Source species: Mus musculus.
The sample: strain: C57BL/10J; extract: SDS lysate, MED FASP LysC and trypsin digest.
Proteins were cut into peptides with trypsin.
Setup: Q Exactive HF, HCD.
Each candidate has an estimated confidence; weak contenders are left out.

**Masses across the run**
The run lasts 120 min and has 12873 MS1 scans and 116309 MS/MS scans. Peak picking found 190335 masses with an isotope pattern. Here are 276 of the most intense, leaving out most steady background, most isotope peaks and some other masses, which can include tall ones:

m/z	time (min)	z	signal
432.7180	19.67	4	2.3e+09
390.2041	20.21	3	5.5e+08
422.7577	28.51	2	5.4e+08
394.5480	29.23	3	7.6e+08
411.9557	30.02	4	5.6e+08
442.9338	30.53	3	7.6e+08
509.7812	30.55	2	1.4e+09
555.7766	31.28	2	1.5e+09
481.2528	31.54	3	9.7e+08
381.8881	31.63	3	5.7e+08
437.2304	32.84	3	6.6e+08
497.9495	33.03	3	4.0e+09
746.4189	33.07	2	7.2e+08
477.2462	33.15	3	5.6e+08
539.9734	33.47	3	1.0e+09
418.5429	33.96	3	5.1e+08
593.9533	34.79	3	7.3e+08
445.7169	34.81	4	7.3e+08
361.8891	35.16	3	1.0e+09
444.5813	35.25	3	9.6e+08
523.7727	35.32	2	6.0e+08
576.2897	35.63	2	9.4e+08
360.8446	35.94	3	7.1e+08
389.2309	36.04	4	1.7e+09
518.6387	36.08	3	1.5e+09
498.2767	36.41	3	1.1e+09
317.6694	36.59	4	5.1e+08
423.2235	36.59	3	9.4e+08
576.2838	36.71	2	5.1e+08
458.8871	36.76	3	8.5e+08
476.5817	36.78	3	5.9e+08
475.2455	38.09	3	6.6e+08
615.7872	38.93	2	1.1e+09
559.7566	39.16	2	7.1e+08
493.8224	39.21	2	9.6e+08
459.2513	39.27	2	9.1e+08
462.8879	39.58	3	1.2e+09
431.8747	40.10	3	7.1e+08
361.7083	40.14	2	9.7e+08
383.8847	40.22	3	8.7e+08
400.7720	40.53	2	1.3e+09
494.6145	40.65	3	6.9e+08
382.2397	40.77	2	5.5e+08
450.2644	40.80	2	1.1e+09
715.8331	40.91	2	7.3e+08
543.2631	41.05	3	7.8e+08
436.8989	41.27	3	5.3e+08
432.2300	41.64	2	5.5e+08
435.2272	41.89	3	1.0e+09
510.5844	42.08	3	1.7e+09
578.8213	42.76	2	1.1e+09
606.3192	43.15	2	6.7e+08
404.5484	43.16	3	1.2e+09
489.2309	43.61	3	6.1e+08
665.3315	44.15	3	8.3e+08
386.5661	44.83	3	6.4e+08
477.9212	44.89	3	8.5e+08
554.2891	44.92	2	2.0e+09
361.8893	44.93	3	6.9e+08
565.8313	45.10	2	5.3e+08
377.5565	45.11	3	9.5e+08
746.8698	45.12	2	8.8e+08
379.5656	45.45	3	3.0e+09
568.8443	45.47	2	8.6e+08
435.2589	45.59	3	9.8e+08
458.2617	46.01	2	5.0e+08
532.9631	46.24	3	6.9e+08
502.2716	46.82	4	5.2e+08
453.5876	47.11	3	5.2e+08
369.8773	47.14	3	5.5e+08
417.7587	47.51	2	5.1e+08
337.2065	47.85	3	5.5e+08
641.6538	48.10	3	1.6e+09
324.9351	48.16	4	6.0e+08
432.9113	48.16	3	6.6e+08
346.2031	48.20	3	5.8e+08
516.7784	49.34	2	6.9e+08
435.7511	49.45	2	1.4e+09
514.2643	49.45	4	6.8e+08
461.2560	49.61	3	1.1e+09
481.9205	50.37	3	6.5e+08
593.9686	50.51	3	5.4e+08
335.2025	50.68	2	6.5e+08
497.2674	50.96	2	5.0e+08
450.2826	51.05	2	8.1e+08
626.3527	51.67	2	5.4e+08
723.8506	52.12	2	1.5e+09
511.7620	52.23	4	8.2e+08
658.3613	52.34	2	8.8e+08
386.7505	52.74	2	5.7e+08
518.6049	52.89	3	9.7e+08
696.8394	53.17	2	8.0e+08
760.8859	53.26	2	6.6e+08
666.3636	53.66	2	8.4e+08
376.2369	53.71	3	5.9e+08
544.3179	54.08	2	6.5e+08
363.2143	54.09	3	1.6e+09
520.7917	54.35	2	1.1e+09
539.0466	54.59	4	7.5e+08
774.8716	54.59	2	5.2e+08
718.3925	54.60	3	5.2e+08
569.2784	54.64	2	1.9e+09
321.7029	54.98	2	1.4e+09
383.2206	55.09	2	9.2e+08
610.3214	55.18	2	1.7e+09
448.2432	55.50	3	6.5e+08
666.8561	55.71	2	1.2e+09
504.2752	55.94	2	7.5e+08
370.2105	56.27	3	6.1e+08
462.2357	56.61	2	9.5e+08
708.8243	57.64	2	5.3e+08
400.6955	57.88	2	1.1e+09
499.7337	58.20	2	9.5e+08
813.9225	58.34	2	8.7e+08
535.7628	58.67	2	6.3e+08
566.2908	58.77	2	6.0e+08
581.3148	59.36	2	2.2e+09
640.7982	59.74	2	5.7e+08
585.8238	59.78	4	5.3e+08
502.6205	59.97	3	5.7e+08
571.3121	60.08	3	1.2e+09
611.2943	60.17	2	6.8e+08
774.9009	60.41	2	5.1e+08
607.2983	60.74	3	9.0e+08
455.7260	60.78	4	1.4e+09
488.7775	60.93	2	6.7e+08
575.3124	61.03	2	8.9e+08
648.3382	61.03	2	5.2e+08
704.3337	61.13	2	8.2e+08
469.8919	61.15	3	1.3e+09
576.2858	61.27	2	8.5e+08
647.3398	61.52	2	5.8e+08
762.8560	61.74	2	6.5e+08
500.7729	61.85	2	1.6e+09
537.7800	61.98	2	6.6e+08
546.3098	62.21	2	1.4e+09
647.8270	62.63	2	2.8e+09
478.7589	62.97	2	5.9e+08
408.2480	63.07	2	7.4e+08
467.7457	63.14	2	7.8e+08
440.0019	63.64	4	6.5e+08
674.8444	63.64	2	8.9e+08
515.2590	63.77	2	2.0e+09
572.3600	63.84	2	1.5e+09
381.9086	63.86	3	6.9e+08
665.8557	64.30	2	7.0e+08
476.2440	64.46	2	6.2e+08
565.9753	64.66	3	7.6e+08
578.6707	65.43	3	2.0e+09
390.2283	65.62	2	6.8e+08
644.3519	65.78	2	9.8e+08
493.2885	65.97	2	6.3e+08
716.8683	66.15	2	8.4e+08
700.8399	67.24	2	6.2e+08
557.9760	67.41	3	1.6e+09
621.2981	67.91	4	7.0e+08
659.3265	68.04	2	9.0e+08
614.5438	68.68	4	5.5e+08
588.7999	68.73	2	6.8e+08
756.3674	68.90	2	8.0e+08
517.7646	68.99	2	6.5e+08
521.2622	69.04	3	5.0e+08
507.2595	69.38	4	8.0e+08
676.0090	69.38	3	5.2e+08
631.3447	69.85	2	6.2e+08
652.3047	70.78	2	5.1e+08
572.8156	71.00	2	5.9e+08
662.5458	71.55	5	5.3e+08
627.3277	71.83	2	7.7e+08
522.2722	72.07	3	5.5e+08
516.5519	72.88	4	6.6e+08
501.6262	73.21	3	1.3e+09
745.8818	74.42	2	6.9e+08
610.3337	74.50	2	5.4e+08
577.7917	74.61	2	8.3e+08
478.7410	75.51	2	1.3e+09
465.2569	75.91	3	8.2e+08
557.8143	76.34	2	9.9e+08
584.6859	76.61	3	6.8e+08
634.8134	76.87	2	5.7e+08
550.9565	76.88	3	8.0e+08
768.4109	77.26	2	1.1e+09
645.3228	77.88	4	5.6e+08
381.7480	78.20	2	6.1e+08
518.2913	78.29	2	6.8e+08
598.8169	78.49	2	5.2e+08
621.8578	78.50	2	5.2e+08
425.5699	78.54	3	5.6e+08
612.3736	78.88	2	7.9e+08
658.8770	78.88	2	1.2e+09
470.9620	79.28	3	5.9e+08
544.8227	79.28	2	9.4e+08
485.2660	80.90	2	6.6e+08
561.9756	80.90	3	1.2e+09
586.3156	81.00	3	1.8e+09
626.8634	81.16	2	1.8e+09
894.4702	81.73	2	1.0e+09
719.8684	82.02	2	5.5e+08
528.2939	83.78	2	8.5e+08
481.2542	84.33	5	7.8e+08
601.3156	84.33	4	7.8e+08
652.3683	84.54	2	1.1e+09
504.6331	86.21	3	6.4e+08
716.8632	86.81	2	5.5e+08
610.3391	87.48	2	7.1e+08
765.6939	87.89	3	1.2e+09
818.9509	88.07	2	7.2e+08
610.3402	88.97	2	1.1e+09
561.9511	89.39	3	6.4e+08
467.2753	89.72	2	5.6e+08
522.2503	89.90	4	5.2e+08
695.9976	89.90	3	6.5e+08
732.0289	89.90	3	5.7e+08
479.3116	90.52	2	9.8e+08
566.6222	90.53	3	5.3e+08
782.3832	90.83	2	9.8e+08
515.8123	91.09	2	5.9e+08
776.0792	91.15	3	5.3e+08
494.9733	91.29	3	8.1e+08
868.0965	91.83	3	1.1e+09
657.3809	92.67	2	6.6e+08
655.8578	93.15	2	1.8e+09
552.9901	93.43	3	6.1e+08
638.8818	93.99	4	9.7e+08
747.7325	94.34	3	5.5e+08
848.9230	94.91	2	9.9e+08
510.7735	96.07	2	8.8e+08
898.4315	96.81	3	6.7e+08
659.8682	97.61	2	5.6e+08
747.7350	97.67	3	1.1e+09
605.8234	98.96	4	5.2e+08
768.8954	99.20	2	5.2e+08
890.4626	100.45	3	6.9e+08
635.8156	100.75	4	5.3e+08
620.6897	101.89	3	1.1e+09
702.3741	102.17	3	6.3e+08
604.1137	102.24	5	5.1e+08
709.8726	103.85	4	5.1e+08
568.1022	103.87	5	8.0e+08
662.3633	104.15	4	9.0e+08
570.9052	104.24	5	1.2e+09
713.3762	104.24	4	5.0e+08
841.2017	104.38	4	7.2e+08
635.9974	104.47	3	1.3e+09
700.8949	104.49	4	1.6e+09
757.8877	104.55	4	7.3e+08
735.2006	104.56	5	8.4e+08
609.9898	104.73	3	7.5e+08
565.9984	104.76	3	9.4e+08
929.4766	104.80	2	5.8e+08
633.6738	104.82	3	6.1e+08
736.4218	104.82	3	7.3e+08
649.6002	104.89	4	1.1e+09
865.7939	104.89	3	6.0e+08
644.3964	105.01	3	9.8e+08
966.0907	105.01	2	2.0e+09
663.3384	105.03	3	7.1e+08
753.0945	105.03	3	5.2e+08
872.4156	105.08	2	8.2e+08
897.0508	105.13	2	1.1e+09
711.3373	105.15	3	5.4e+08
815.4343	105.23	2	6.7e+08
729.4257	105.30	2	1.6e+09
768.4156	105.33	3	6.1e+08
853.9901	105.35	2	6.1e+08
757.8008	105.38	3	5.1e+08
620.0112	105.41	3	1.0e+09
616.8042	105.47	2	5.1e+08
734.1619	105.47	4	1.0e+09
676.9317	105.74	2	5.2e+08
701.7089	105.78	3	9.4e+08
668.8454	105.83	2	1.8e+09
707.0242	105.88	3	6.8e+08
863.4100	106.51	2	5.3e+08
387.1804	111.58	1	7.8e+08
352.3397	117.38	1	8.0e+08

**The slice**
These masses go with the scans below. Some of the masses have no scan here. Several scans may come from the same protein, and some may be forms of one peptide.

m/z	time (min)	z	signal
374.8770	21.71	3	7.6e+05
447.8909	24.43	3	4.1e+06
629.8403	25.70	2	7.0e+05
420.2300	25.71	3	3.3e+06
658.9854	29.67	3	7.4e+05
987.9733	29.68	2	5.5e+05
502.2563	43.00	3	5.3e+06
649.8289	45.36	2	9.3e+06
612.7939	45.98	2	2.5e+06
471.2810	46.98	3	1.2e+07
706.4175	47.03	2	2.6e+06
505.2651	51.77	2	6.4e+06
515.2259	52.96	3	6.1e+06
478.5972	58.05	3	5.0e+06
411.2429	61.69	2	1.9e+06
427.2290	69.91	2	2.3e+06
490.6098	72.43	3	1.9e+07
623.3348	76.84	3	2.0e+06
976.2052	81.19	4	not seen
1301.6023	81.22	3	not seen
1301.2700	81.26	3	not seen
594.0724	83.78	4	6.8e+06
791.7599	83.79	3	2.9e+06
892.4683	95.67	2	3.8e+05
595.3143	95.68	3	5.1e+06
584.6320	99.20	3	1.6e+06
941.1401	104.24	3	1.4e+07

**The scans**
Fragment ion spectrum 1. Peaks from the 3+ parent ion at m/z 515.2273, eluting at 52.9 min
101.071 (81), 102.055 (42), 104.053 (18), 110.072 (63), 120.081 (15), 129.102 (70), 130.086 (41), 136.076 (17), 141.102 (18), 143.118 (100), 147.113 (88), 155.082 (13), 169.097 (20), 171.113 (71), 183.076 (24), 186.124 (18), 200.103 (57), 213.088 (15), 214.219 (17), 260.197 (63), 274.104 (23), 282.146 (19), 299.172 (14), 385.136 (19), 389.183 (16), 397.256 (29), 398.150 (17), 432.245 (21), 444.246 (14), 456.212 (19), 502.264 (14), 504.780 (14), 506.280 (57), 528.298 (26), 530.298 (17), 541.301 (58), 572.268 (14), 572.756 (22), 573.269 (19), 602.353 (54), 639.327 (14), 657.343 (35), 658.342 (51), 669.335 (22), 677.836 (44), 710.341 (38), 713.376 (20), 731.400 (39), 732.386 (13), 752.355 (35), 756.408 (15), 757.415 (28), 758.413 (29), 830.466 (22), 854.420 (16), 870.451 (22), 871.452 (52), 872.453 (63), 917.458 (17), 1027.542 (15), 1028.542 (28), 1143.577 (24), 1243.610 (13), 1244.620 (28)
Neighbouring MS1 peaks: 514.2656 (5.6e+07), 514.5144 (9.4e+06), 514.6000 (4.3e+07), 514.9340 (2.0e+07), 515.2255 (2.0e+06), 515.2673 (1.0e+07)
Best hit: none found

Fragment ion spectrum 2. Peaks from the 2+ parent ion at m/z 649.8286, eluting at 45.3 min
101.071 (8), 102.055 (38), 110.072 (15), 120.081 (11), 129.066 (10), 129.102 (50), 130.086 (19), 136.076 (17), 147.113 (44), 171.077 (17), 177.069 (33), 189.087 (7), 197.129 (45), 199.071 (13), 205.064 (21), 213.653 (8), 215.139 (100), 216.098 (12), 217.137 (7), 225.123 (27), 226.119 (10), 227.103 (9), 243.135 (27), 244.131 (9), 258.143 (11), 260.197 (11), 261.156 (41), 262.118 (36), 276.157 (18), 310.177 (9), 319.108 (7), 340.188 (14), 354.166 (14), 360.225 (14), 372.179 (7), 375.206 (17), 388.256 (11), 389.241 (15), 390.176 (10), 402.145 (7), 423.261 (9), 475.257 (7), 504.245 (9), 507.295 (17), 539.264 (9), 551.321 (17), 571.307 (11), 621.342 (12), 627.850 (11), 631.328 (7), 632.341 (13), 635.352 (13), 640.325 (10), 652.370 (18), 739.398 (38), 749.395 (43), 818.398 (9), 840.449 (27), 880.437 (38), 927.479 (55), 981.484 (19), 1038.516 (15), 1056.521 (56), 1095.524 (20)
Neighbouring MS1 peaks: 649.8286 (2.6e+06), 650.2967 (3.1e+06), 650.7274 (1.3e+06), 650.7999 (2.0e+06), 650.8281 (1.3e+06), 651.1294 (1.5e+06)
Best hit: EIESTSTYQLK, 99%
Peak annotations: 147.113 = y1, 260.197 = y2, 388.256 = y3, 551.321 = y4, 652.370 = y5, 739.398 = y6, 840.449 = y7, 927.479 = y8, 1056.521 = y9, 243.135 = b2, 372.179 = b3, 129.102 = y1-H2O, 130.086 = y1-NH3, 1038.516 = y9-H2O, 225.123 = b2-H2O, 354.166 = b3-H2O, 102.055 = a1, 215.139 = a2, 171.077 = int(ST-H2O), 189.087 = int(ST), 101.071 = immonium Q, 136.076 = immonium Y
Likely co-fragmented peptide: TCNTMNQFVNK (2+, m/z 650.30): 205.064 = b2, 261.156 = y2, 319.108 = b3, 360.225 = y3, 507.295 = y4, 635.352 = y5, 749.395 = y6, 880.437 = y7, 981.484 = y8, 1095.524 = y9

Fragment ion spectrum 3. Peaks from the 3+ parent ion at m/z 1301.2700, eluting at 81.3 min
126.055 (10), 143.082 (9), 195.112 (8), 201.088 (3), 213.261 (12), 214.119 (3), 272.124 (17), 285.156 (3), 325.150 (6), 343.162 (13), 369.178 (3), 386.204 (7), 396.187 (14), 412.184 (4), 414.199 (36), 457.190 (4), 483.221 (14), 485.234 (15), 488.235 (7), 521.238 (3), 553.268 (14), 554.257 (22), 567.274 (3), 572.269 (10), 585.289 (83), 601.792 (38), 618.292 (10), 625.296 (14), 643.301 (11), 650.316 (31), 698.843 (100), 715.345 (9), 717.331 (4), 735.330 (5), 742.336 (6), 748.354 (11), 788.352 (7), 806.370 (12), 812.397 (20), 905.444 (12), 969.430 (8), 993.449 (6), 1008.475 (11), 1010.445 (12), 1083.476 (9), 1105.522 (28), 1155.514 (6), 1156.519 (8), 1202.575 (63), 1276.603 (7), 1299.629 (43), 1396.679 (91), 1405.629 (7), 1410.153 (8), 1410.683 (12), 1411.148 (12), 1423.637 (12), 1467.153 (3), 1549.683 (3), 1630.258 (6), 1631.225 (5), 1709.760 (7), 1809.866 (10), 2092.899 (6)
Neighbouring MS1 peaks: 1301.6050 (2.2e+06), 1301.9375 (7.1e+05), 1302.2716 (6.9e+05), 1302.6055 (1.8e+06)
Best hit: AAEAAASAYYNPGNPHNVYMPTSQPPPPPYYPPEDK, 99%
Peak annotations: 488.235 = y4, 585.289 = y5, 748.354 = y6, 1008.475 = y8, 1105.522 = y9, 553.268 = y9²⁺, 1202.575 = y10, 601.792 = y10²⁺, 1299.629 = y11, 650.316 = y11²⁺, 1396.679 = y12, 698.843 = y12²⁺, 1809.866 = y16, 905.444 = y16²⁺, 1410.153 = y25²⁺, 1630.258 = y28²⁺, 143.082 = b2, 272.124 = b3, 343.162 = b4, 414.199 = b5, 485.234 = b6, 572.269 = b7, 643.301 = b8, 806.370 = b9, 969.430 = b10, 1083.476 = b11, 2092.899 = b20, 567.274 = y5-H2O, 325.150 = b4-H2O, 396.187 = b5-H2O, 554.257 = b7-H2O, 625.296 = b8-H2O, 788.352 = b9-H2O, 386.204 = a5, 195.112 = int(PP), 201.088 = int(AE), 214.119 = int(NV), 521.238 = int(PPYY), 618.292 = int(PPPYY), 715.345 = int(PPPPYY), 742.336 = int(PHNVYM)

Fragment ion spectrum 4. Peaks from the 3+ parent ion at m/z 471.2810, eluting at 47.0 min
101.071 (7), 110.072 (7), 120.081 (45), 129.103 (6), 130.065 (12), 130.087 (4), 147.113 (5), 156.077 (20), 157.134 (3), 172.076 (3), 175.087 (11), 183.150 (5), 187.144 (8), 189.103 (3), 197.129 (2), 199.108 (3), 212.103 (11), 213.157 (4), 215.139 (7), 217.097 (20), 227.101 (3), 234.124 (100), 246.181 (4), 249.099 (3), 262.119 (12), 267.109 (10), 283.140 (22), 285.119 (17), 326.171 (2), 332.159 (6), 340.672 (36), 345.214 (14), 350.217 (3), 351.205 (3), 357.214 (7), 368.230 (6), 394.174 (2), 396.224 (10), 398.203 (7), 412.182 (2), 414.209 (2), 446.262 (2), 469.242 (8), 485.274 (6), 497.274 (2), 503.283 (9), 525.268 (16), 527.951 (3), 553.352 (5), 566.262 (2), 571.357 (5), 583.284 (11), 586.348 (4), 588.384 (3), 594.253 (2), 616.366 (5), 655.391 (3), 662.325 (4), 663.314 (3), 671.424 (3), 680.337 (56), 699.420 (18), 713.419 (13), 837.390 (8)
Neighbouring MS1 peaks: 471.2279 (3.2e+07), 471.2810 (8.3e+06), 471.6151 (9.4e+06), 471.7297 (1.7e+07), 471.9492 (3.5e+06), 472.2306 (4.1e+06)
Best hit: TIRVTQPLGTPTK, 99%
Peak annotations: 147.113 = y1, 345.214 = y3, 446.262 = y4, 503.283 = y5, 616.366 = y6, 713.419 = y7, 357.214 = y7²⁺, 215.139 = b2, 571.357 = b5, 699.420 = b6, 129.103 = y1-H2O, 130.087 = y1-NH3, 485.274 = y5-H2O, 197.129 = b2-H2O, 553.352 = b5-H2O, 187.144 = a2, 671.424 = a6, 101.071 = immonium Q

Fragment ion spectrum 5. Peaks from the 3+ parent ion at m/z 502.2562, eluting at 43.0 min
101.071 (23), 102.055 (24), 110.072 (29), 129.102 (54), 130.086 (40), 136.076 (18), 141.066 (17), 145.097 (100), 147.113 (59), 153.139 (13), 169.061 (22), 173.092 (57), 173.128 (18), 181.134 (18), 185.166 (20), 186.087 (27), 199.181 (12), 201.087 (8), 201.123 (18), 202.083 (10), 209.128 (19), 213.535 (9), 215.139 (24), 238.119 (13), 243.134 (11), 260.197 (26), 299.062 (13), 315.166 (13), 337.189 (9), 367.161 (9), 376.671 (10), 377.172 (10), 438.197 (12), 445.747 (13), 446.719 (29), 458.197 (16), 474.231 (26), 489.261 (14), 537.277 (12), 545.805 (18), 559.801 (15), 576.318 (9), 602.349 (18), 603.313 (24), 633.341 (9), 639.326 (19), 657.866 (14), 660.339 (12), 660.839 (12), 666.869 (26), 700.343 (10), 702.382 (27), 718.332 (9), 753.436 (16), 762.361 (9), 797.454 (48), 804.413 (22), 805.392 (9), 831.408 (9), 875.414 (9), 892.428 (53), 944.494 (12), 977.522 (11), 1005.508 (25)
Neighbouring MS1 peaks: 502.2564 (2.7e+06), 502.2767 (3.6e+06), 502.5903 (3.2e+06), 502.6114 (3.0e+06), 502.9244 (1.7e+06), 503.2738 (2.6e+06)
Best hit: ANNSLISNDRSWK, 99%
Peak annotations: 147.113 = y1, 576.318 = y4, 805.392 = y6, 892.428 = y7, 446.719 = y7²⁺, 1005.508 = y8, 559.801 = y9²⁺, 603.313 = y10²⁺, 660.339 = y11²⁺, 186.087 = b2, 129.102 = y1-H2O, 130.086 = y1-NH3, 438.197 = y7-NH3²⁺, 169.061 = b2-NH3, 315.166 = int(NSL), 660.839 = y11²⁺ 13C

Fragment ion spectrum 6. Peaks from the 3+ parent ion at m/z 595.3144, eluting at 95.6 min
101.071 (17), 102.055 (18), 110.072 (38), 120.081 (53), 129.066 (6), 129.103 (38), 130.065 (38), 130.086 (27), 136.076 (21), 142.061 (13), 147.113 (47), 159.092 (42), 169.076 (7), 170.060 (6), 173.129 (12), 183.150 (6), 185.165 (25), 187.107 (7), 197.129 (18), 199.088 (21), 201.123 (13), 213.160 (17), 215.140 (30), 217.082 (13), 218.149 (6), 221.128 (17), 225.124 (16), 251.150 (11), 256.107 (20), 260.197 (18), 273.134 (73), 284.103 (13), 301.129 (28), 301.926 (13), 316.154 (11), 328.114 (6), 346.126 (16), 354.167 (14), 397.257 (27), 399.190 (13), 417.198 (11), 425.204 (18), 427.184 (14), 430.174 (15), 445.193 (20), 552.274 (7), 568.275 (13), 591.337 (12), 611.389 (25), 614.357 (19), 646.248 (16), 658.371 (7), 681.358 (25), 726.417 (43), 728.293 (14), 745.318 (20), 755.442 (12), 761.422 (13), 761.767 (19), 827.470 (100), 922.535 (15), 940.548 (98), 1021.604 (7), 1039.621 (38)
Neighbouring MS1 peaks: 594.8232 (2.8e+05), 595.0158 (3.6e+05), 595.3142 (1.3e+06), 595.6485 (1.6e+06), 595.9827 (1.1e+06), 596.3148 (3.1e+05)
Best hit: NWETDVVLTDTLHLK, 99%
Peak annotations: 147.113 = y1, 260.197 = y2, 397.257 = y3, 611.389 = y5, 726.417 = y6, 827.470 = y7, 940.548 = y8, 1039.621 = y9, 301.129 = b2, 430.174 = b3, 646.248 = b5, 745.318 = b6, 129.103 = y1-H2O, 130.086 = y1-NH3, 922.535 = y8-H2O, 1021.604 = y9-H2O, 284.103 = b2-NH3, 728.293 = b6-NH3, 273.134 = a2, 185.165 = int(VL-CO), 197.129 = int(LT-H2O), 213.160 = int(VL), 215.140 = int(LT), 217.082 = int(TD), 251.150 = int(LH), 328.114 = int(ETD-H2O), 346.126 = int(ETD), 445.193 = int(ETDV), 102.055 = immonium E, 110.072 = immonium H, 159.092 = immonium W

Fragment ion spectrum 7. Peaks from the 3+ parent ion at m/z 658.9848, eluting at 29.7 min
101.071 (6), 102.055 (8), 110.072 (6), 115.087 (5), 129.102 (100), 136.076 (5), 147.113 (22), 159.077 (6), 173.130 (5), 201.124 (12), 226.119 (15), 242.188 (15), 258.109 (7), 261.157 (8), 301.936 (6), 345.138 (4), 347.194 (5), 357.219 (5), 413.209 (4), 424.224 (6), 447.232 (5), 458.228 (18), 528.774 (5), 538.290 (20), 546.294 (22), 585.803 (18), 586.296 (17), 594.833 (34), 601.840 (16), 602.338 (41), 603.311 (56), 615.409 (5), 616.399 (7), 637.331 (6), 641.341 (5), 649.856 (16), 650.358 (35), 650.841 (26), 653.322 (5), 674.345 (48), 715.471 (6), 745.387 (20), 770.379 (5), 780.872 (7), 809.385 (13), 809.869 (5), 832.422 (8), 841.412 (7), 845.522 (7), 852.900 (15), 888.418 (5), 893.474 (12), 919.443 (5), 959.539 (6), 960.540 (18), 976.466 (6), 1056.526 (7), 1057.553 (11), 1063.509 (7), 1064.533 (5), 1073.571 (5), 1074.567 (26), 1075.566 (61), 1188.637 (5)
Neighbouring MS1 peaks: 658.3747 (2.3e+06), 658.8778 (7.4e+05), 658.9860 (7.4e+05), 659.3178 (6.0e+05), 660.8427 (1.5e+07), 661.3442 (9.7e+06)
Best hit: LSEQPQSAASGSSAAGPSQSK, 99%
Peak annotations: 147.113 = y1, 546.294 = y5, 603.311 = y6, 674.345 = y7, 745.387 = y8, 832.422 = y9, 919.443 = y10, 976.466 = y11, 1063.509 = y12, 201.124 = b2, 458.228 = b4, 770.379 = b7, 841.412 = b8, 129.102 = y1-H2O, 173.130 = a2, 226.119 = int(AGP), 101.071 = immonium Q, 102.055 = immonium E

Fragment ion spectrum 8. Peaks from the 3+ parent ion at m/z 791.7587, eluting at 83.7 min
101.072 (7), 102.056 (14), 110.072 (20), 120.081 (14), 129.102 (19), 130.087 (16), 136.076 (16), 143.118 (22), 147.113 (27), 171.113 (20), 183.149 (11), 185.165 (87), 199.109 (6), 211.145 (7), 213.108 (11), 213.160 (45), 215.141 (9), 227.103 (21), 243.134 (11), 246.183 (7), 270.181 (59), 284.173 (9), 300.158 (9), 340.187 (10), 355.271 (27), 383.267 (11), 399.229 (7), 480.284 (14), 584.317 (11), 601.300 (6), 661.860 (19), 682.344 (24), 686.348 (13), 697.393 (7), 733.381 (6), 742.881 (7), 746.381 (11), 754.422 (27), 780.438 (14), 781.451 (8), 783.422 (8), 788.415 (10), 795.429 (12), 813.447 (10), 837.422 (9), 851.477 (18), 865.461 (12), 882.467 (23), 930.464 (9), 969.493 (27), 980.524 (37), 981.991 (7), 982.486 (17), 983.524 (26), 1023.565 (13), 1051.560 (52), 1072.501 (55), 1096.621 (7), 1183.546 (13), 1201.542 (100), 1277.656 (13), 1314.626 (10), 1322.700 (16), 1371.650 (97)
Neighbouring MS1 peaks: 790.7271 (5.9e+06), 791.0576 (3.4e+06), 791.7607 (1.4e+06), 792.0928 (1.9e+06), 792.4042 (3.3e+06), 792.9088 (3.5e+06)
Best hit: FRLTYVAEAPELTQGLSNVHK, 99%
Peak annotations: 147.113 = y1, 284.173 = y2, 584.317 = y5, 697.393 = y6, 754.422 = y7, 882.467 = y8, 983.524 = y9, 1096.621 = y10, 1322.700 = y12, 661.860 = y12²⁺, 780.438 = b6, 851.477 = b7, 980.524 = b8, 1051.560 = b9, 1277.656 = b11, 746.381 = b13²⁺, 129.102 = y1-H2O, 130.087 = y1-NH3, 865.461 = y8-NH3, 788.415 = y15-H2O²⁺, 930.464 = b17-NH3²⁺, 1023.565 = a9, 300.158 = int(VAE), 340.187 = int(PEL), 101.072 = immonium Q, 102.056 = immonium E, 110.072 = immonium H, 120.081 = immonium F, 136.076 = immonium Y
Likely co-fragmented peptide: VIGIECSSISDYAVK (2+, m/z 792.41): 213.160 = b2, 246.183 = y2, 270.181 = b3, 383.267 = b4, 480.284 = y4, 682.344 = y6, 795.429 = y7, 969.493 = y9, 1072.501 = y10, 1201.542 = y11, 1314.626 = y12, 1371.650 = y13

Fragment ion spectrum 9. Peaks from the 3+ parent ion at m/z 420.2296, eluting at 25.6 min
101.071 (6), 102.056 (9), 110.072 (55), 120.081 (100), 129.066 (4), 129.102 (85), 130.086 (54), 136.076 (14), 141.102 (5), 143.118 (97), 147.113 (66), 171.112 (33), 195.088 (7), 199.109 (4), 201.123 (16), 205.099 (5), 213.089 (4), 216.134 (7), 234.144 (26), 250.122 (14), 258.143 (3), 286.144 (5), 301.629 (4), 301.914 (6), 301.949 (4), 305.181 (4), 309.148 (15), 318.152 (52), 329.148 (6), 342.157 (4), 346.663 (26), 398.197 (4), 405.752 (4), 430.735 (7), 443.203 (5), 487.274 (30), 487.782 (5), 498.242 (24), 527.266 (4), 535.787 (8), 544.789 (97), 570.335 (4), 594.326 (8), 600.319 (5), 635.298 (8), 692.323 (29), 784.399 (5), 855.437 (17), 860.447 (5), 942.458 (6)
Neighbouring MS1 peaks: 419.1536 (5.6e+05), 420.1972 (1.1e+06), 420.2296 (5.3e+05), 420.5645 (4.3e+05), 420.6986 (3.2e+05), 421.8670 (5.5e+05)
Best hit: AVDLSRQPSASK, 99%
Peak annotations: 147.113 = y1, 234.144 = y2, 305.181 = y3, 860.447 = y8, 430.735 = y8²⁺, 487.274 = y9²⁺, 544.789 = y10²⁺, 594.326 = y11²⁺, 171.112 = b2, 286.144 = b3, 129.102 = y1-H2O, 130.086 = y1-NH3, 216.134 = y2-H2O, 535.787 = y10-H2O²⁺, 143.118 = a2, 258.143 = a3, 201.123 = int(LS), 101.071 = immonium Q
Likely co-fragmented peptide: FGHTFCK (2+, m/z 420.20): 205.099 = b2, 250.122 = y2, 342.157 = b3, 443.203 = b4, 498.242 = y4, 635.298 = y5, 692.323 = y6

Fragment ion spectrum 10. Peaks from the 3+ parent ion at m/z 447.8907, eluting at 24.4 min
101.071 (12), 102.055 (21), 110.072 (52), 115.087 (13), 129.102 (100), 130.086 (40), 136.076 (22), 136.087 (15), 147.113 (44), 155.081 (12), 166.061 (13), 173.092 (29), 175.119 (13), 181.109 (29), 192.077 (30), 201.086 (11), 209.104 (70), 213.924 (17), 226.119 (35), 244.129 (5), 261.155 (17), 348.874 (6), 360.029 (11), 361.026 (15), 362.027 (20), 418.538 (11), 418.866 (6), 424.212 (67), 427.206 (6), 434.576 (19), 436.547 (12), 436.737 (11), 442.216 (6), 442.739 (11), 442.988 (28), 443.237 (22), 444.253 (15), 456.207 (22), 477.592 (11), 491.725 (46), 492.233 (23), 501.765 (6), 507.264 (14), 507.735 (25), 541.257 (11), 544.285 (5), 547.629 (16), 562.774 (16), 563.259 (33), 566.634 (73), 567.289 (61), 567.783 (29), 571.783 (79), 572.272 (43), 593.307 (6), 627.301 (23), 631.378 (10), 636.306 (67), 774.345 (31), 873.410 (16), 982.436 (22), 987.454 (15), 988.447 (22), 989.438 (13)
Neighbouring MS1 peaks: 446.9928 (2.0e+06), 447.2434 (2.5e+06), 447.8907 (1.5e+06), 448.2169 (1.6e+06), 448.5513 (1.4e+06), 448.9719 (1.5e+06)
Best hit: AHMDRLEEVNK, 99%
Peak annotations: 147.113 = y1, 261.155 = y2, 444.253 = y7²⁺, 501.765 = y8²⁺, 567.289 = y9²⁺, 424.212 = y10³⁺, 209.104 = b2, 427.206 = b7²⁺, 982.436 = b8, 491.725 = b8²⁺, 541.257 = b9²⁺, 129.102 = y1-H2O, 130.086 = y1-NH3, 244.129 = y2-NH3, 627.301 = y10-NH3²⁺, 181.109 = a2, 442.216 = precursor-NH3³⁺, 102.055 = immonium E, 110.072 = immonium H

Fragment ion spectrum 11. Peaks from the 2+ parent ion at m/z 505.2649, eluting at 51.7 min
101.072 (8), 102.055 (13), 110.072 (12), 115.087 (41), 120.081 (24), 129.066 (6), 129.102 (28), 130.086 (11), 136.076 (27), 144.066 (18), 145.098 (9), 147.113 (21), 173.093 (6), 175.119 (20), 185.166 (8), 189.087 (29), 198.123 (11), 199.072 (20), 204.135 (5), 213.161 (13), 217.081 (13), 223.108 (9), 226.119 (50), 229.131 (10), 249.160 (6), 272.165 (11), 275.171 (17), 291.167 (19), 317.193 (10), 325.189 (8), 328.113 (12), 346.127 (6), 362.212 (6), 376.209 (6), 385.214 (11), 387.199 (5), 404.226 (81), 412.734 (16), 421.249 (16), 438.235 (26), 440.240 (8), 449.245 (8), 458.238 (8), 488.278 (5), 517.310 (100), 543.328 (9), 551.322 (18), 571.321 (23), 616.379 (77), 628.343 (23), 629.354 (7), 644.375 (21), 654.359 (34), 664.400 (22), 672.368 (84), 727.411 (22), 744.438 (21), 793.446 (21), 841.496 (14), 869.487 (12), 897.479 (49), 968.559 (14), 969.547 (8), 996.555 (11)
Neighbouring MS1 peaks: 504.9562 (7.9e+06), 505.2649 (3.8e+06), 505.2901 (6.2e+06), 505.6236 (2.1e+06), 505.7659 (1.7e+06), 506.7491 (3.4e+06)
Best hit: DTELIYGAK, 99%
Peak annotations: 147.113 = y1, 275.171 = y3, 438.235 = y4, 551.322 = y5, 664.400 = y6, 793.446 = y7, 217.081 = b2, 346.127 = b3, 129.102 = y1-H2O, 130.086 = y1-NH3, 199.072 = b2-H2O, 328.113 = b3-H2O, 189.087 = a2, 102.055 = immonium E, 136.076 = immonium Y
Likely co-fragmented peptide: TARELTPQVISAAR (3+, m/z 504.96): 173.093 = b2, 175.119 = y1, 317.193 = y3, 404.226 = y4, 458.238 = b4, 517.310 = y5, 571.321 = b5, 616.379 = y6, 672.368 = b6, 744.438 = y7, 897.479 = b8

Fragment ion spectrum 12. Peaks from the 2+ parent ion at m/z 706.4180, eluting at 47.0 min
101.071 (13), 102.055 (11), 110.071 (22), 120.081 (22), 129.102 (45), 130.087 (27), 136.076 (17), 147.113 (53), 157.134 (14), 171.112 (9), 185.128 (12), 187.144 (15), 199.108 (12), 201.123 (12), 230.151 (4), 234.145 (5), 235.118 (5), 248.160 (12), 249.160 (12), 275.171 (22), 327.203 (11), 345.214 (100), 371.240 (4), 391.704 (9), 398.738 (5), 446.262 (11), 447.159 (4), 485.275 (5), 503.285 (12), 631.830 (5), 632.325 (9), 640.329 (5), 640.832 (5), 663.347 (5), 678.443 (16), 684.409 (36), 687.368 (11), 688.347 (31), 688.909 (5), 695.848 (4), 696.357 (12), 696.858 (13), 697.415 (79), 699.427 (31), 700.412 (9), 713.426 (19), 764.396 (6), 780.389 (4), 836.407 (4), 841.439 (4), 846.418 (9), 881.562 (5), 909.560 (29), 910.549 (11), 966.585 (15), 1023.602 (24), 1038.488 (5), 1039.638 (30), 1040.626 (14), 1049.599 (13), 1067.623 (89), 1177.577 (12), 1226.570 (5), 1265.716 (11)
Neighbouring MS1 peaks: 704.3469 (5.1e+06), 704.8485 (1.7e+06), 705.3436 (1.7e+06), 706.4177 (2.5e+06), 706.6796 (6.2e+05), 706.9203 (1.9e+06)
Same neutral mass as scan 4, at another charge and at about the same time. The peaks in common include that scan's b6, y1, y3, y4, y5 and y7.
Best hit: TIRVTQPLGTPTK, 99%
Peak annotations: 147.113 = y1, 248.160 = y2, 345.214 = y3, 446.262 = y4, 503.285 = y5, 713.426 = y7, 371.240 = b3, 699.427 = b6, 398.738 = b7²⁺, 909.560 = b8, 966.585 = b9, 1067.623 = b10, 1265.716 = b12, 129.102 = y1-H2O, 130.087 = y1-NH3, 230.151 = y2-H2O, 327.203 = y3-H2O, 485.275 = y5-H2O, 1023.602 = y10-H2O, 1049.599 = b10-H2O, 187.144 = a2, 881.562 = a8, 697.415 = precursor-H2O²⁺, 171.112 = int(LG), 199.108 = int(TP), 201.123 = int(VT), 101.071 = immonium Q

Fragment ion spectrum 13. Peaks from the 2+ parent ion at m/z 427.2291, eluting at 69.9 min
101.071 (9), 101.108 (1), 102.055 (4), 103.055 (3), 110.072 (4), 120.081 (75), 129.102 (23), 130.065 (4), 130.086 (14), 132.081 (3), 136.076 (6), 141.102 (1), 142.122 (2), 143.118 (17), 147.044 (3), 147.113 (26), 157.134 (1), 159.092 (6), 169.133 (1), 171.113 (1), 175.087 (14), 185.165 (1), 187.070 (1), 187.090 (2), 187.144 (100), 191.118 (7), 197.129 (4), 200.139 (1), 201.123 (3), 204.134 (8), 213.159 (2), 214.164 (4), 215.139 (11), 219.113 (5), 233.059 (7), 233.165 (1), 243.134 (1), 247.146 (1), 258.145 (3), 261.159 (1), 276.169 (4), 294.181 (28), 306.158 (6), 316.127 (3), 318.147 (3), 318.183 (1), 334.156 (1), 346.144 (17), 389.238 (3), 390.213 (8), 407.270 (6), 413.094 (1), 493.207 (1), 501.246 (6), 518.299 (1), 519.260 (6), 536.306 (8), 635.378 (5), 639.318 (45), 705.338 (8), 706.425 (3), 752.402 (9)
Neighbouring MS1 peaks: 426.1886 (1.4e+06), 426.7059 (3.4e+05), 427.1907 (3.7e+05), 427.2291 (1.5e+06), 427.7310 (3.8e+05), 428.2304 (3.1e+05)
Best hit: TLCEIFK, 99%
Peak annotations: 147.113 = y1, 294.181 = y2, 407.270 = y3, 536.306 = y4, 639.318 = y5, 752.402 = y6, 215.139 = b2, 318.147 = b3, 129.102 = y1-H2O, 130.086 = y1-NH3, 276.169 = y2-H2O, 518.299 = y4-H2O, 197.129 = b2-H2O, 187.144 = a2, 233.059 = int(CE), 233.165 = int(IF-CO), 243.134 = int(EI), 261.159 = int(IF), 346.144 = int(LCE), 101.108 = immonium K, 102.055 = immonium E, 120.081 = immonium F

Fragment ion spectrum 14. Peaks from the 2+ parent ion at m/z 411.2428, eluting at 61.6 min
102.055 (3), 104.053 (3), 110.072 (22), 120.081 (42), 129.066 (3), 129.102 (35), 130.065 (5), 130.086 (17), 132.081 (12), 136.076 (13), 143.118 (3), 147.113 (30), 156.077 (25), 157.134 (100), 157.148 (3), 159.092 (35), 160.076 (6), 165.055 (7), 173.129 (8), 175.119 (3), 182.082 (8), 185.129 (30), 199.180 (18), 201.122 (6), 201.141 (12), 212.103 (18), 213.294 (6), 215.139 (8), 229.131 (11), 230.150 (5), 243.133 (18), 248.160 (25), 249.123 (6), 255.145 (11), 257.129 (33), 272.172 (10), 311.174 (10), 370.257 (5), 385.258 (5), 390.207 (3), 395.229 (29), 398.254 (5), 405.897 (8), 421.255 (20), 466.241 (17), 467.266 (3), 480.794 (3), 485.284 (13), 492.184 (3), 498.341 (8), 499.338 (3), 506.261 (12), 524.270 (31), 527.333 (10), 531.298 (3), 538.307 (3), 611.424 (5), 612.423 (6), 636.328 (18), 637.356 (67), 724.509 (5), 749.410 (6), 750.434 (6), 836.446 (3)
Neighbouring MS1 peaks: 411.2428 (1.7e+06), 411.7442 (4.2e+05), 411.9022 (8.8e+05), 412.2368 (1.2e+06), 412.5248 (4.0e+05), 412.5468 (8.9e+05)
Best hit: ALIEFTK, 99%
Peak annotations: 147.113 = y1, 248.160 = y2, 395.229 = y3, 524.270 = y4, 637.356 = y5, 750.434 = y6, 185.129 = b2, 129.102 = y1-H2O, 130.086 = y1-NH3, 230.150 = y2-H2O, 506.261 = y4-H2O, 157.134 = a2, 215.139 = int(IE-CO), 243.133 = int(IE), 249.123 = int(FT), 102.055 = immonium E, 120.081 = immonium F

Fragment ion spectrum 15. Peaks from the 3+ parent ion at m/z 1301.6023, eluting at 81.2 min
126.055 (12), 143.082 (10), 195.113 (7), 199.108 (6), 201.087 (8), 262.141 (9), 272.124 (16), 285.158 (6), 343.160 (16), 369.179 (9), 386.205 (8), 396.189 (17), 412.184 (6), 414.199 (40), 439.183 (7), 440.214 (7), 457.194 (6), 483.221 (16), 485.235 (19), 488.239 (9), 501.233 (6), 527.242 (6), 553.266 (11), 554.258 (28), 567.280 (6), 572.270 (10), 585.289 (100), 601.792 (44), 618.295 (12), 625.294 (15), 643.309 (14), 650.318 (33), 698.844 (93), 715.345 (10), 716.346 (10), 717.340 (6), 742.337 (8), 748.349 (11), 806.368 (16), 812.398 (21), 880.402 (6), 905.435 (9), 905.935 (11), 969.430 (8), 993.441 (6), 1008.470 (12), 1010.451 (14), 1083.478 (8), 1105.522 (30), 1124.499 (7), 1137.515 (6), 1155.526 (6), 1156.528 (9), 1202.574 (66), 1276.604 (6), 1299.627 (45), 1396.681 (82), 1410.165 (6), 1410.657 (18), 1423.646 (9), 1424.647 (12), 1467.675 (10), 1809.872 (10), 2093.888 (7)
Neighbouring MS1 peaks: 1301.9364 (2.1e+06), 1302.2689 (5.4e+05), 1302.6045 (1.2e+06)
Relative to scan 3, the neutral mass is about 1.00 Da heavier. The peaks in common include that scan's y10, y10²⁺, y11, y11²⁺, y12, y12²⁺, y16 and y16²⁺. Shifted by that mass, divided by the ion's charge: scan 3's b20 to 2093.888, y25²⁺ to 1410.657.
Best hit: AAEAAASAYYNPGNPHN(+0.98)VYMPTSQPPPPPYYPPEDK, 75%; alternatively AAEAAASAYYNPGN(+0.98)PHNVYMPTSQPPPPPYYPPEDK, 10%
Peak annotations (best match): 262.141 = y2, 488.239 = y4, 585.289 = y5, 748.349 = y6, 1008.470 = y8, 1105.522 = y9, 553.266 = y9²⁺, 1202.574 = y10, 601.792 = y10²⁺, 1299.627 = y11, 650.318 = y11²⁺, 1396.681 = y12, 698.844 = y12²⁺, 1809.872 = y16, 905.435 = y16²⁺, 1276.604 = y22²⁺, 1410.657 = y25²⁺, 1467.675 = y26²⁺, 143.082 = b2, 272.124 = b3, 343.160 = b4, 414.199 = b5, 485.235 = b6, 572.270 = b7, 643.309 = b8, 806.368 = b9, 969.430 = b10, 1083.478 = b11, 2093.888 = b20, 567.280 = y5-H2O, 396.189 = b5-H2O, 554.258 = b7-H2O, 625.294 = b8-H2O, 386.205 = a5, 195.113 = int(PP), 199.108 = int(PT), 201.087 = int(AE), 439.183 = int(PPED), 618.295 = int(PPPYY), 715.345 = int(PPPPYY), 905.935 = y16²⁺ 13C

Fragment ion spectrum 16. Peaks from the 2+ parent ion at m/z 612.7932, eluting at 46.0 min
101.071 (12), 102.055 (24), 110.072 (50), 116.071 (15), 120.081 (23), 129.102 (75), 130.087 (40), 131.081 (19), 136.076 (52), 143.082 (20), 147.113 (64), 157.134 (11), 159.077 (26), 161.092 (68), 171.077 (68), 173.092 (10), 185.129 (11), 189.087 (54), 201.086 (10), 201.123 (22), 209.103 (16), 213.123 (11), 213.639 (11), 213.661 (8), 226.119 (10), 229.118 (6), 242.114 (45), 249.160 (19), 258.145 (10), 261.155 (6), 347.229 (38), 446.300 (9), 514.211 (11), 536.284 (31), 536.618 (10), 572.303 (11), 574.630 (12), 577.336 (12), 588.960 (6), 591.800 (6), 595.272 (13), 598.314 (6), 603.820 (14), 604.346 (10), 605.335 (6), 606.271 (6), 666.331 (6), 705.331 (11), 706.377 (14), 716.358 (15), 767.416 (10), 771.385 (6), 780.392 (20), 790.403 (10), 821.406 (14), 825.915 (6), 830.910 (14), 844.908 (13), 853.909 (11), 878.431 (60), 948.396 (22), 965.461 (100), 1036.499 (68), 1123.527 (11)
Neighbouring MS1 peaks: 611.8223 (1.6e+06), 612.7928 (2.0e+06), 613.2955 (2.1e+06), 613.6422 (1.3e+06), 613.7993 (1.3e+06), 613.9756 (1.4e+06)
Best hit: not identified

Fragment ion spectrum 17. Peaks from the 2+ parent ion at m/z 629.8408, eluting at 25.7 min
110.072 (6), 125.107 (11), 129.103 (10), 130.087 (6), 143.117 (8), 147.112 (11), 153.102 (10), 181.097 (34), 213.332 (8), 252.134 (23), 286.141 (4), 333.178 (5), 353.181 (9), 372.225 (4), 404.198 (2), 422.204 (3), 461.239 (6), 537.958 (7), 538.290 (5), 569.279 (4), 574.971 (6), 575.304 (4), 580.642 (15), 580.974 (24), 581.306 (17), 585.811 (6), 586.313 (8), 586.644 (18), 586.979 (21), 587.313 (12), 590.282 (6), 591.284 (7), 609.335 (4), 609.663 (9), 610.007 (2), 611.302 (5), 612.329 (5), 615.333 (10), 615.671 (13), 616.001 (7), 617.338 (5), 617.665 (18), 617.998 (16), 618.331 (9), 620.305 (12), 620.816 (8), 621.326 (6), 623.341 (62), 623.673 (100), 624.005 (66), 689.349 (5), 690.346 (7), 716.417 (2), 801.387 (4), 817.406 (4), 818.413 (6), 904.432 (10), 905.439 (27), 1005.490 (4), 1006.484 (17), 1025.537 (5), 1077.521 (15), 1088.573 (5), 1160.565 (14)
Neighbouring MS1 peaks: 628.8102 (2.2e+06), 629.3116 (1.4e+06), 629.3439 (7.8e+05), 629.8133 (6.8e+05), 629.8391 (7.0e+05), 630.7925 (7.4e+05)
Best hit: AVDLSRQPSASK, 90%
Peak annotations: 147.112 = y1, 1088.573 = y10, 286.141 = b3, 1025.537 = b10, 129.103 = y1-H2O, 130.087 = y1-NH3, 585.811 = y11-NH3²⁺, 153.102 = b2-H2O, 143.117 = a2, 621.326 = precursor-NH3²⁺, 586.313 = y11-NH3²⁺ 13C

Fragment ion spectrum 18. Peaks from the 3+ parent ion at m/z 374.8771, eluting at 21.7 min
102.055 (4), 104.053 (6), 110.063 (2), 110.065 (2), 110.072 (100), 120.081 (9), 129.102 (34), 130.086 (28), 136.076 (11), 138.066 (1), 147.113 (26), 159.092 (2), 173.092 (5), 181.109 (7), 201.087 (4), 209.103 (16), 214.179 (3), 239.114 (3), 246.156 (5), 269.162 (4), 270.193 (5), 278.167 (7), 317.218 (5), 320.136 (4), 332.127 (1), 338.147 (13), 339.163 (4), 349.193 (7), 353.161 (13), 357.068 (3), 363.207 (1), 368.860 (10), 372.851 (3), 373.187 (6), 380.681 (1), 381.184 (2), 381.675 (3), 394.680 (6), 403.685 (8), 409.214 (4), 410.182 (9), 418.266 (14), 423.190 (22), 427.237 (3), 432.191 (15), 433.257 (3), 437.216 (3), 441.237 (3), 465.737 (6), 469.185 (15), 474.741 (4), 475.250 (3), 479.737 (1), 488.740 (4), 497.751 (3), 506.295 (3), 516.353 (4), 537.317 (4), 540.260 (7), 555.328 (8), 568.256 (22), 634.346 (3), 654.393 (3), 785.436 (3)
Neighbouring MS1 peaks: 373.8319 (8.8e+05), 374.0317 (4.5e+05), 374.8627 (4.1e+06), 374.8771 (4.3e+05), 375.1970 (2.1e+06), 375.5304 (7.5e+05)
Best hit: no peptide assigned
Some peaks fit a peptide that may have been co-isolated: HAEMVHTGLK (3+, m/z 374.86): 147.113 = y1, 209.103 = b2, 317.218 = y3, 338.147 = b3, 418.266 = y4, 469.185 = b4, 555.328 = y5, 568.256 = b5, 654.393 = y6, 785.436 = y7

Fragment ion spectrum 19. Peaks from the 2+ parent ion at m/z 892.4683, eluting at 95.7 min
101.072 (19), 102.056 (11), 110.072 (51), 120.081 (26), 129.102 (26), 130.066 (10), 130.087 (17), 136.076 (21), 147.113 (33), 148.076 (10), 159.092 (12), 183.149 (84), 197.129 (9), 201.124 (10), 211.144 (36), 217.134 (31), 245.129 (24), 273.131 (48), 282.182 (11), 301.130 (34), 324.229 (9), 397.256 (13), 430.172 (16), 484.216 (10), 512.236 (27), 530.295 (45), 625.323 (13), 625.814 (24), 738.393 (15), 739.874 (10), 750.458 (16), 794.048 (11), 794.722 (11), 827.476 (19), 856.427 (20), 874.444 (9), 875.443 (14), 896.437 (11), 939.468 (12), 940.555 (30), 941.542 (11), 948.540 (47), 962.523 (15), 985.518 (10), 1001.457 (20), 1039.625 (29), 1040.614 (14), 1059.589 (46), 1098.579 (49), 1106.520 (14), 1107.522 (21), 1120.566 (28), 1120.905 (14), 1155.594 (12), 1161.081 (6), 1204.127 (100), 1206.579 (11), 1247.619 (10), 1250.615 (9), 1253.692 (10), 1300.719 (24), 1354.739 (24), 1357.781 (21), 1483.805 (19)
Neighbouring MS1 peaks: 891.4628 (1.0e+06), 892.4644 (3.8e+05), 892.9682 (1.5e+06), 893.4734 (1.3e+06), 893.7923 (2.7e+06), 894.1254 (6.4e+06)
Same neutral mass as scan 6, at another charge and at about the same time. Shared peaks include scan 6's b2, b3, y1, y3, y7, y8 and y9.
Best hit: NWETDVVLTDTLHLK, 99%
Peak annotations: 147.113 = y1, 397.256 = y3, 827.476 = y7, 940.555 = y8, 1039.625 = y9, 1253.692 = y11, 1354.739 = y12, 1483.805 = y13, 301.130 = b2, 430.172 = b3, 129.102 = y1-H2O, 130.087 = y1-NH3, 939.468 = b8-H2O, 273.131 = a2, 102.056 = immonium E, 110.072 = immonium H, 159.092 = immonium W

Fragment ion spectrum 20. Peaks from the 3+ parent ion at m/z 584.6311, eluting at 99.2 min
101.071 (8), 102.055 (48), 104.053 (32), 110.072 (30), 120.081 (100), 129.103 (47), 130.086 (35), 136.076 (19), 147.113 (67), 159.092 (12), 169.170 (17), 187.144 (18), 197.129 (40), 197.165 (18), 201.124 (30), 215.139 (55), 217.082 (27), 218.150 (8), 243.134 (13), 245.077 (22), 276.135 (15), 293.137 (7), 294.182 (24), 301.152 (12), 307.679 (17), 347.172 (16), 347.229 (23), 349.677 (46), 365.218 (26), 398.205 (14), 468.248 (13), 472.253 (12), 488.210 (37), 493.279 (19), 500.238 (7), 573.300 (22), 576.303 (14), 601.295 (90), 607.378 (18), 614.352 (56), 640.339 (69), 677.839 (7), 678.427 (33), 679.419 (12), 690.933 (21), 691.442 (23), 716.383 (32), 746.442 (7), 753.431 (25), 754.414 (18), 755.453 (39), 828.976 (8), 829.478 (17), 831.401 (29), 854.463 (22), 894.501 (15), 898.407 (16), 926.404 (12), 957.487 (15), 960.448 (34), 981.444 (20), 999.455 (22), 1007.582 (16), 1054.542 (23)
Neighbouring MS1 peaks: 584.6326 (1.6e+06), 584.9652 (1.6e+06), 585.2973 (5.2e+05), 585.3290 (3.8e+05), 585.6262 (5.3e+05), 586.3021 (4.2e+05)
Best hit: DESRLPPCTIFQAFK, 99%
Peak annotations: 147.113 = y1, 294.182 = y2, 365.218 = y3, 493.279 = y4, 640.339 = y5, 753.431 = y6, 957.487 = y8, 1054.542 = y9, 576.303 = y10²⁺, 754.414 = y13²⁺, 245.077 = b2, 488.210 = b4, 601.295 = b5, 301.152 = b5²⁺, 349.677 = b6²⁺, 398.205 = b7²⁺, 898.407 = b8, 999.455 = b9, 500.238 = b9²⁺, 129.103 = y1-H2O, 130.086 = y1-NH3, 981.444 = b9-H2O, 217.082 = a2, 573.300 = a5, 187.144 = int(TI-CO), 197.129 = int(TI-H2O), 215.139 = int(TI), 276.135 = int(FQ), 347.172 = int(FQA), 101.071 = immonium Q, 102.055 = immonium E, 120.081 = immonium F

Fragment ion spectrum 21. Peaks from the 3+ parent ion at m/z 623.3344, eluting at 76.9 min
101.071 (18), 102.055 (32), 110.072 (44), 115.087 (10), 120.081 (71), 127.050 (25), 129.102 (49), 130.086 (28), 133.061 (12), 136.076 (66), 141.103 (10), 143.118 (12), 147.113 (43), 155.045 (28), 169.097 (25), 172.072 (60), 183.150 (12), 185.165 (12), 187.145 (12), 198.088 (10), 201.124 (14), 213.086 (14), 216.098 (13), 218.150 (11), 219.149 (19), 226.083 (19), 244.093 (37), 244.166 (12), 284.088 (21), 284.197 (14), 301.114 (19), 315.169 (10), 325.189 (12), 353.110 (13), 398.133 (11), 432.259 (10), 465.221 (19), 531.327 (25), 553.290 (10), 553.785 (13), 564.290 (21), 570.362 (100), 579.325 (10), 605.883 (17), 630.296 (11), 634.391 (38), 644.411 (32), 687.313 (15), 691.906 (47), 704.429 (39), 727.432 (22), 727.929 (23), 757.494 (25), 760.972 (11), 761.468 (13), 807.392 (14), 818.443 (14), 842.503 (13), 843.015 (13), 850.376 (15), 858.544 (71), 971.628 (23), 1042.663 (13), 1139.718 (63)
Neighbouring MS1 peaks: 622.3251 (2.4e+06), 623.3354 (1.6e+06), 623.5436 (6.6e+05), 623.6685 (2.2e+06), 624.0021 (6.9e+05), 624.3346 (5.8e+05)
Best hit: GNENAN(+0.98)GAPAITLLVREK, 99%
Peak annotations: 147.113 = y1, 432.259 = y3, 531.327 = y4, 644.411 = y5, 757.494 = y6, 858.544 = y7, 971.628 = y8, 1042.663 = y9, 1139.718 = y10, 570.362 = y10²⁺, 605.883 = y11²⁺, 634.391 = y12²⁺, 691.906 = y13²⁺, 172.072 = b2, 301.114 = b3, 129.102 = y1-H2O, 130.086 = y1-NH3, 155.045 = b2-NH3, 284.088 = b3-NH3, 398.133 = b4-NH3, 141.103 = int(AP-CO), 169.097 = int(AP), 216.098 = int(NE-CO), 226.083 = int(NE-H2O), 244.093 = int(NE), 102.055 = immonium E

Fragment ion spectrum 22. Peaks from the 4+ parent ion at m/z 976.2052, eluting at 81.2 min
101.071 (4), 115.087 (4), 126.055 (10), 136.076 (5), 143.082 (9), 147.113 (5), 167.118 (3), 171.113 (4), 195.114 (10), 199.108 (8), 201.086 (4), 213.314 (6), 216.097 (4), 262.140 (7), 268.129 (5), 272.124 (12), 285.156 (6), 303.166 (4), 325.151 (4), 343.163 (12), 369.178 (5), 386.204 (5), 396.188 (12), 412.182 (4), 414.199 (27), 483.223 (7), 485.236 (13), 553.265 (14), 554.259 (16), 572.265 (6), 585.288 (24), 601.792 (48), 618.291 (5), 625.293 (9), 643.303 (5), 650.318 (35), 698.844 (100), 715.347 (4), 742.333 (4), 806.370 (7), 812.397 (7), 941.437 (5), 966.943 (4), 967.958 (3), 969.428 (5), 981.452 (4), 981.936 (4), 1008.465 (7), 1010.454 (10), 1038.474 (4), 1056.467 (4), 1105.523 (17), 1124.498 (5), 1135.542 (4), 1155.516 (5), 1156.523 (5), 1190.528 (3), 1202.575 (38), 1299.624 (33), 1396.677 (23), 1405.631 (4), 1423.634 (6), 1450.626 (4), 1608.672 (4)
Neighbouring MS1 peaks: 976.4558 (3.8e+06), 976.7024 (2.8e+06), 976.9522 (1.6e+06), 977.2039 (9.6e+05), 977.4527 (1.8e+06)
The same neutral mass as scan 3, at another charge and at about the same time. Shared peaks include scan 3's y9, y9²⁺, y10, y10²⁺, y11, y11²⁺, y12 and y12²⁺.
Best hit: AAEAAASAYYNPGNPHNVYMPTSQPPPPPYYPPEDK, 99%
Peak annotations: 147.113 = y1, 262.140 = y2, 585.288 = y5, 1008.465 = y8, 1105.523 = y9, 553.265 = y9²⁺, 1202.575 = y10, 601.792 = y10²⁺, 1299.624 = y11, 650.318 = y11²⁺, 1396.677 = y12, 698.844 = y12²⁺, 143.082 = b2, 272.124 = b3, 343.163 = b4, 414.199 = b5, 485.236 = b6, 572.265 = b7, 643.303 = b8, 806.370 = b9, 969.428 = b10, 981.452 = b19²⁺, 325.151 = b4-H2O, 396.188 = b5-H2O, 554.259 = b7-H2O, 625.293 = b8-H2O, 115.087 = a2, 386.204 = a5, 941.437 = a10, 167.118 = int(PP-CO), 171.113 = int(PT-CO), 195.114 = int(PP), 199.108 = int(PT), 201.086 = int(AE), 216.097 = int(SQ), 618.291 = int(PPPYY), 715.347 = int(PPPPYY), 742.333 = int(PHNVYM), 101.071 = immonium Q, 136.076 = immonium Y

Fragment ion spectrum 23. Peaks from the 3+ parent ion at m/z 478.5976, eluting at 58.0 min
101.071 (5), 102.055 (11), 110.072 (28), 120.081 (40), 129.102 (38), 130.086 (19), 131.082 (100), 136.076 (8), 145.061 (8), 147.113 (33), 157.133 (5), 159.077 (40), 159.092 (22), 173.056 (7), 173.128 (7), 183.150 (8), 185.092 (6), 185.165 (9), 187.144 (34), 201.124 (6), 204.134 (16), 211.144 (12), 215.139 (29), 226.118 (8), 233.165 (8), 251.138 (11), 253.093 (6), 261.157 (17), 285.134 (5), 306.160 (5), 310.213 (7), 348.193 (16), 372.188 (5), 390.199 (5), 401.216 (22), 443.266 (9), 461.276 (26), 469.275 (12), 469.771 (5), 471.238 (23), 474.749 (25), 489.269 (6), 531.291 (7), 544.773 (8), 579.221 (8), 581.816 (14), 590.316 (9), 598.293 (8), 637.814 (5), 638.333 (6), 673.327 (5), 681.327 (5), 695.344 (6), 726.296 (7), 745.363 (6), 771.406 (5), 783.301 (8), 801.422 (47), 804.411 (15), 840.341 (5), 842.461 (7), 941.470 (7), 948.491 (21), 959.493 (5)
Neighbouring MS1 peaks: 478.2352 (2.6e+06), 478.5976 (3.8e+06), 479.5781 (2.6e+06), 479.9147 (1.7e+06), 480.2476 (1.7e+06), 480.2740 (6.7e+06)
Best hit: SAITIFPQRTDGK, 99%
Peak annotations: 147.113 = y1, 204.134 = y2, 801.422 = y7, 401.216 = y7²⁺, 948.491 = y8, 474.749 = y8²⁺, 531.291 = y9²⁺, 581.816 = y10²⁺, 159.077 = b2, 129.102 = y1-H2O, 130.086 = y1-NH3, 131.082 = a2, 145.061 = int(DG-CO), 173.056 = int(DG), 187.144 = int(IT-CO), 215.139 = int(IT), 226.118 = int(PQ), 598.293 = int(PQRTD), 101.071 = immonium Q, 120.081 = immonium F
Likely co-fragmented peptide: SAWFHDVTVENK (3+, m/z 478.23): 261.157 = y2, 390.199 = y3, 489.269 = y4, 590.316 = y5, 804.411 = y7, 941.470 = y8

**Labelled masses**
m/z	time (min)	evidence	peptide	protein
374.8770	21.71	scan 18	not assigned	-
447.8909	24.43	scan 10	AHMDRLEEVNK	Nos1
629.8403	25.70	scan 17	AVDLSRQPSASK	Nos1
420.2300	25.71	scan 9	AVDLSRQPSASK	Nos1
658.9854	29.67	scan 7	LSEQPQSAASGSSAAGPSQSK	Smarcal1
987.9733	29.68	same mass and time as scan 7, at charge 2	LSEQPQSAASGSSAAGPSQSK	Smarcal1
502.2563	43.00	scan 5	ANNSLISNDRSWK	Nos1
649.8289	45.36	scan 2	EIESTSTYQLK	Nos1
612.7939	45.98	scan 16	not assigned	-
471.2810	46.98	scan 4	TIRVTQPLGTPTK	Nos1
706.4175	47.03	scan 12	TIRVTQPLGTPTK	Nos1
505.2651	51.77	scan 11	DTELIYGAK	Nos1
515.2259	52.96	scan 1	not assigned	-
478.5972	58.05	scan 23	SAITIFPQRTDGK	Nos1
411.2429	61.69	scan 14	ALIEFTK	Glmn
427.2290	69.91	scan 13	TLCEIFK	Nos1
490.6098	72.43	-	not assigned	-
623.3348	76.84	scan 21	GNENAN(+0.98)GAPAITLLVREK	Supt16h
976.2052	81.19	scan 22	AAEAAASAYYNPGNPHNVYMPTSQPPPPPYYPPEDK	Wbp2
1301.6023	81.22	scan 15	AAEAAASAYYNPGNPHN(+0.98)VYMPTSQPPPPPYYPPEDK (site uncertain)	Wbp2
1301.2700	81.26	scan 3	AAEAAASAYYNPGNPHNVYMPTSQPPPPPYYPPEDK	Wbp2
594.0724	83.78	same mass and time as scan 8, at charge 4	FRLTYVAEAPELTQGLSNVHK	Nos1
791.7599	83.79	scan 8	FRLTYVAEAPELTQGLSNVHK	Nos1
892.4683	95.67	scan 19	NWETDVVLTDTLHLK	Nos1
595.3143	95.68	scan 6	NWETDVVLTDTLHLK	Nos1
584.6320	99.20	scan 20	DESRLPPCTIFQAFK	Nos1
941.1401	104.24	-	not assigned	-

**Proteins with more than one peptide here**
- Scans 2, 4, 5, 6, 8, 9, 10, 11, 12, 13, 17, 19, 20 and 23: 11 peptides of Nitric oxide synthase 1 (Nos1, Q9Z0J4). These scans cover residues 119-143, 305-319, 376-406, 457-469, 772-778, 953-965, 969-989 and 1081-1095 of its 1429 residues.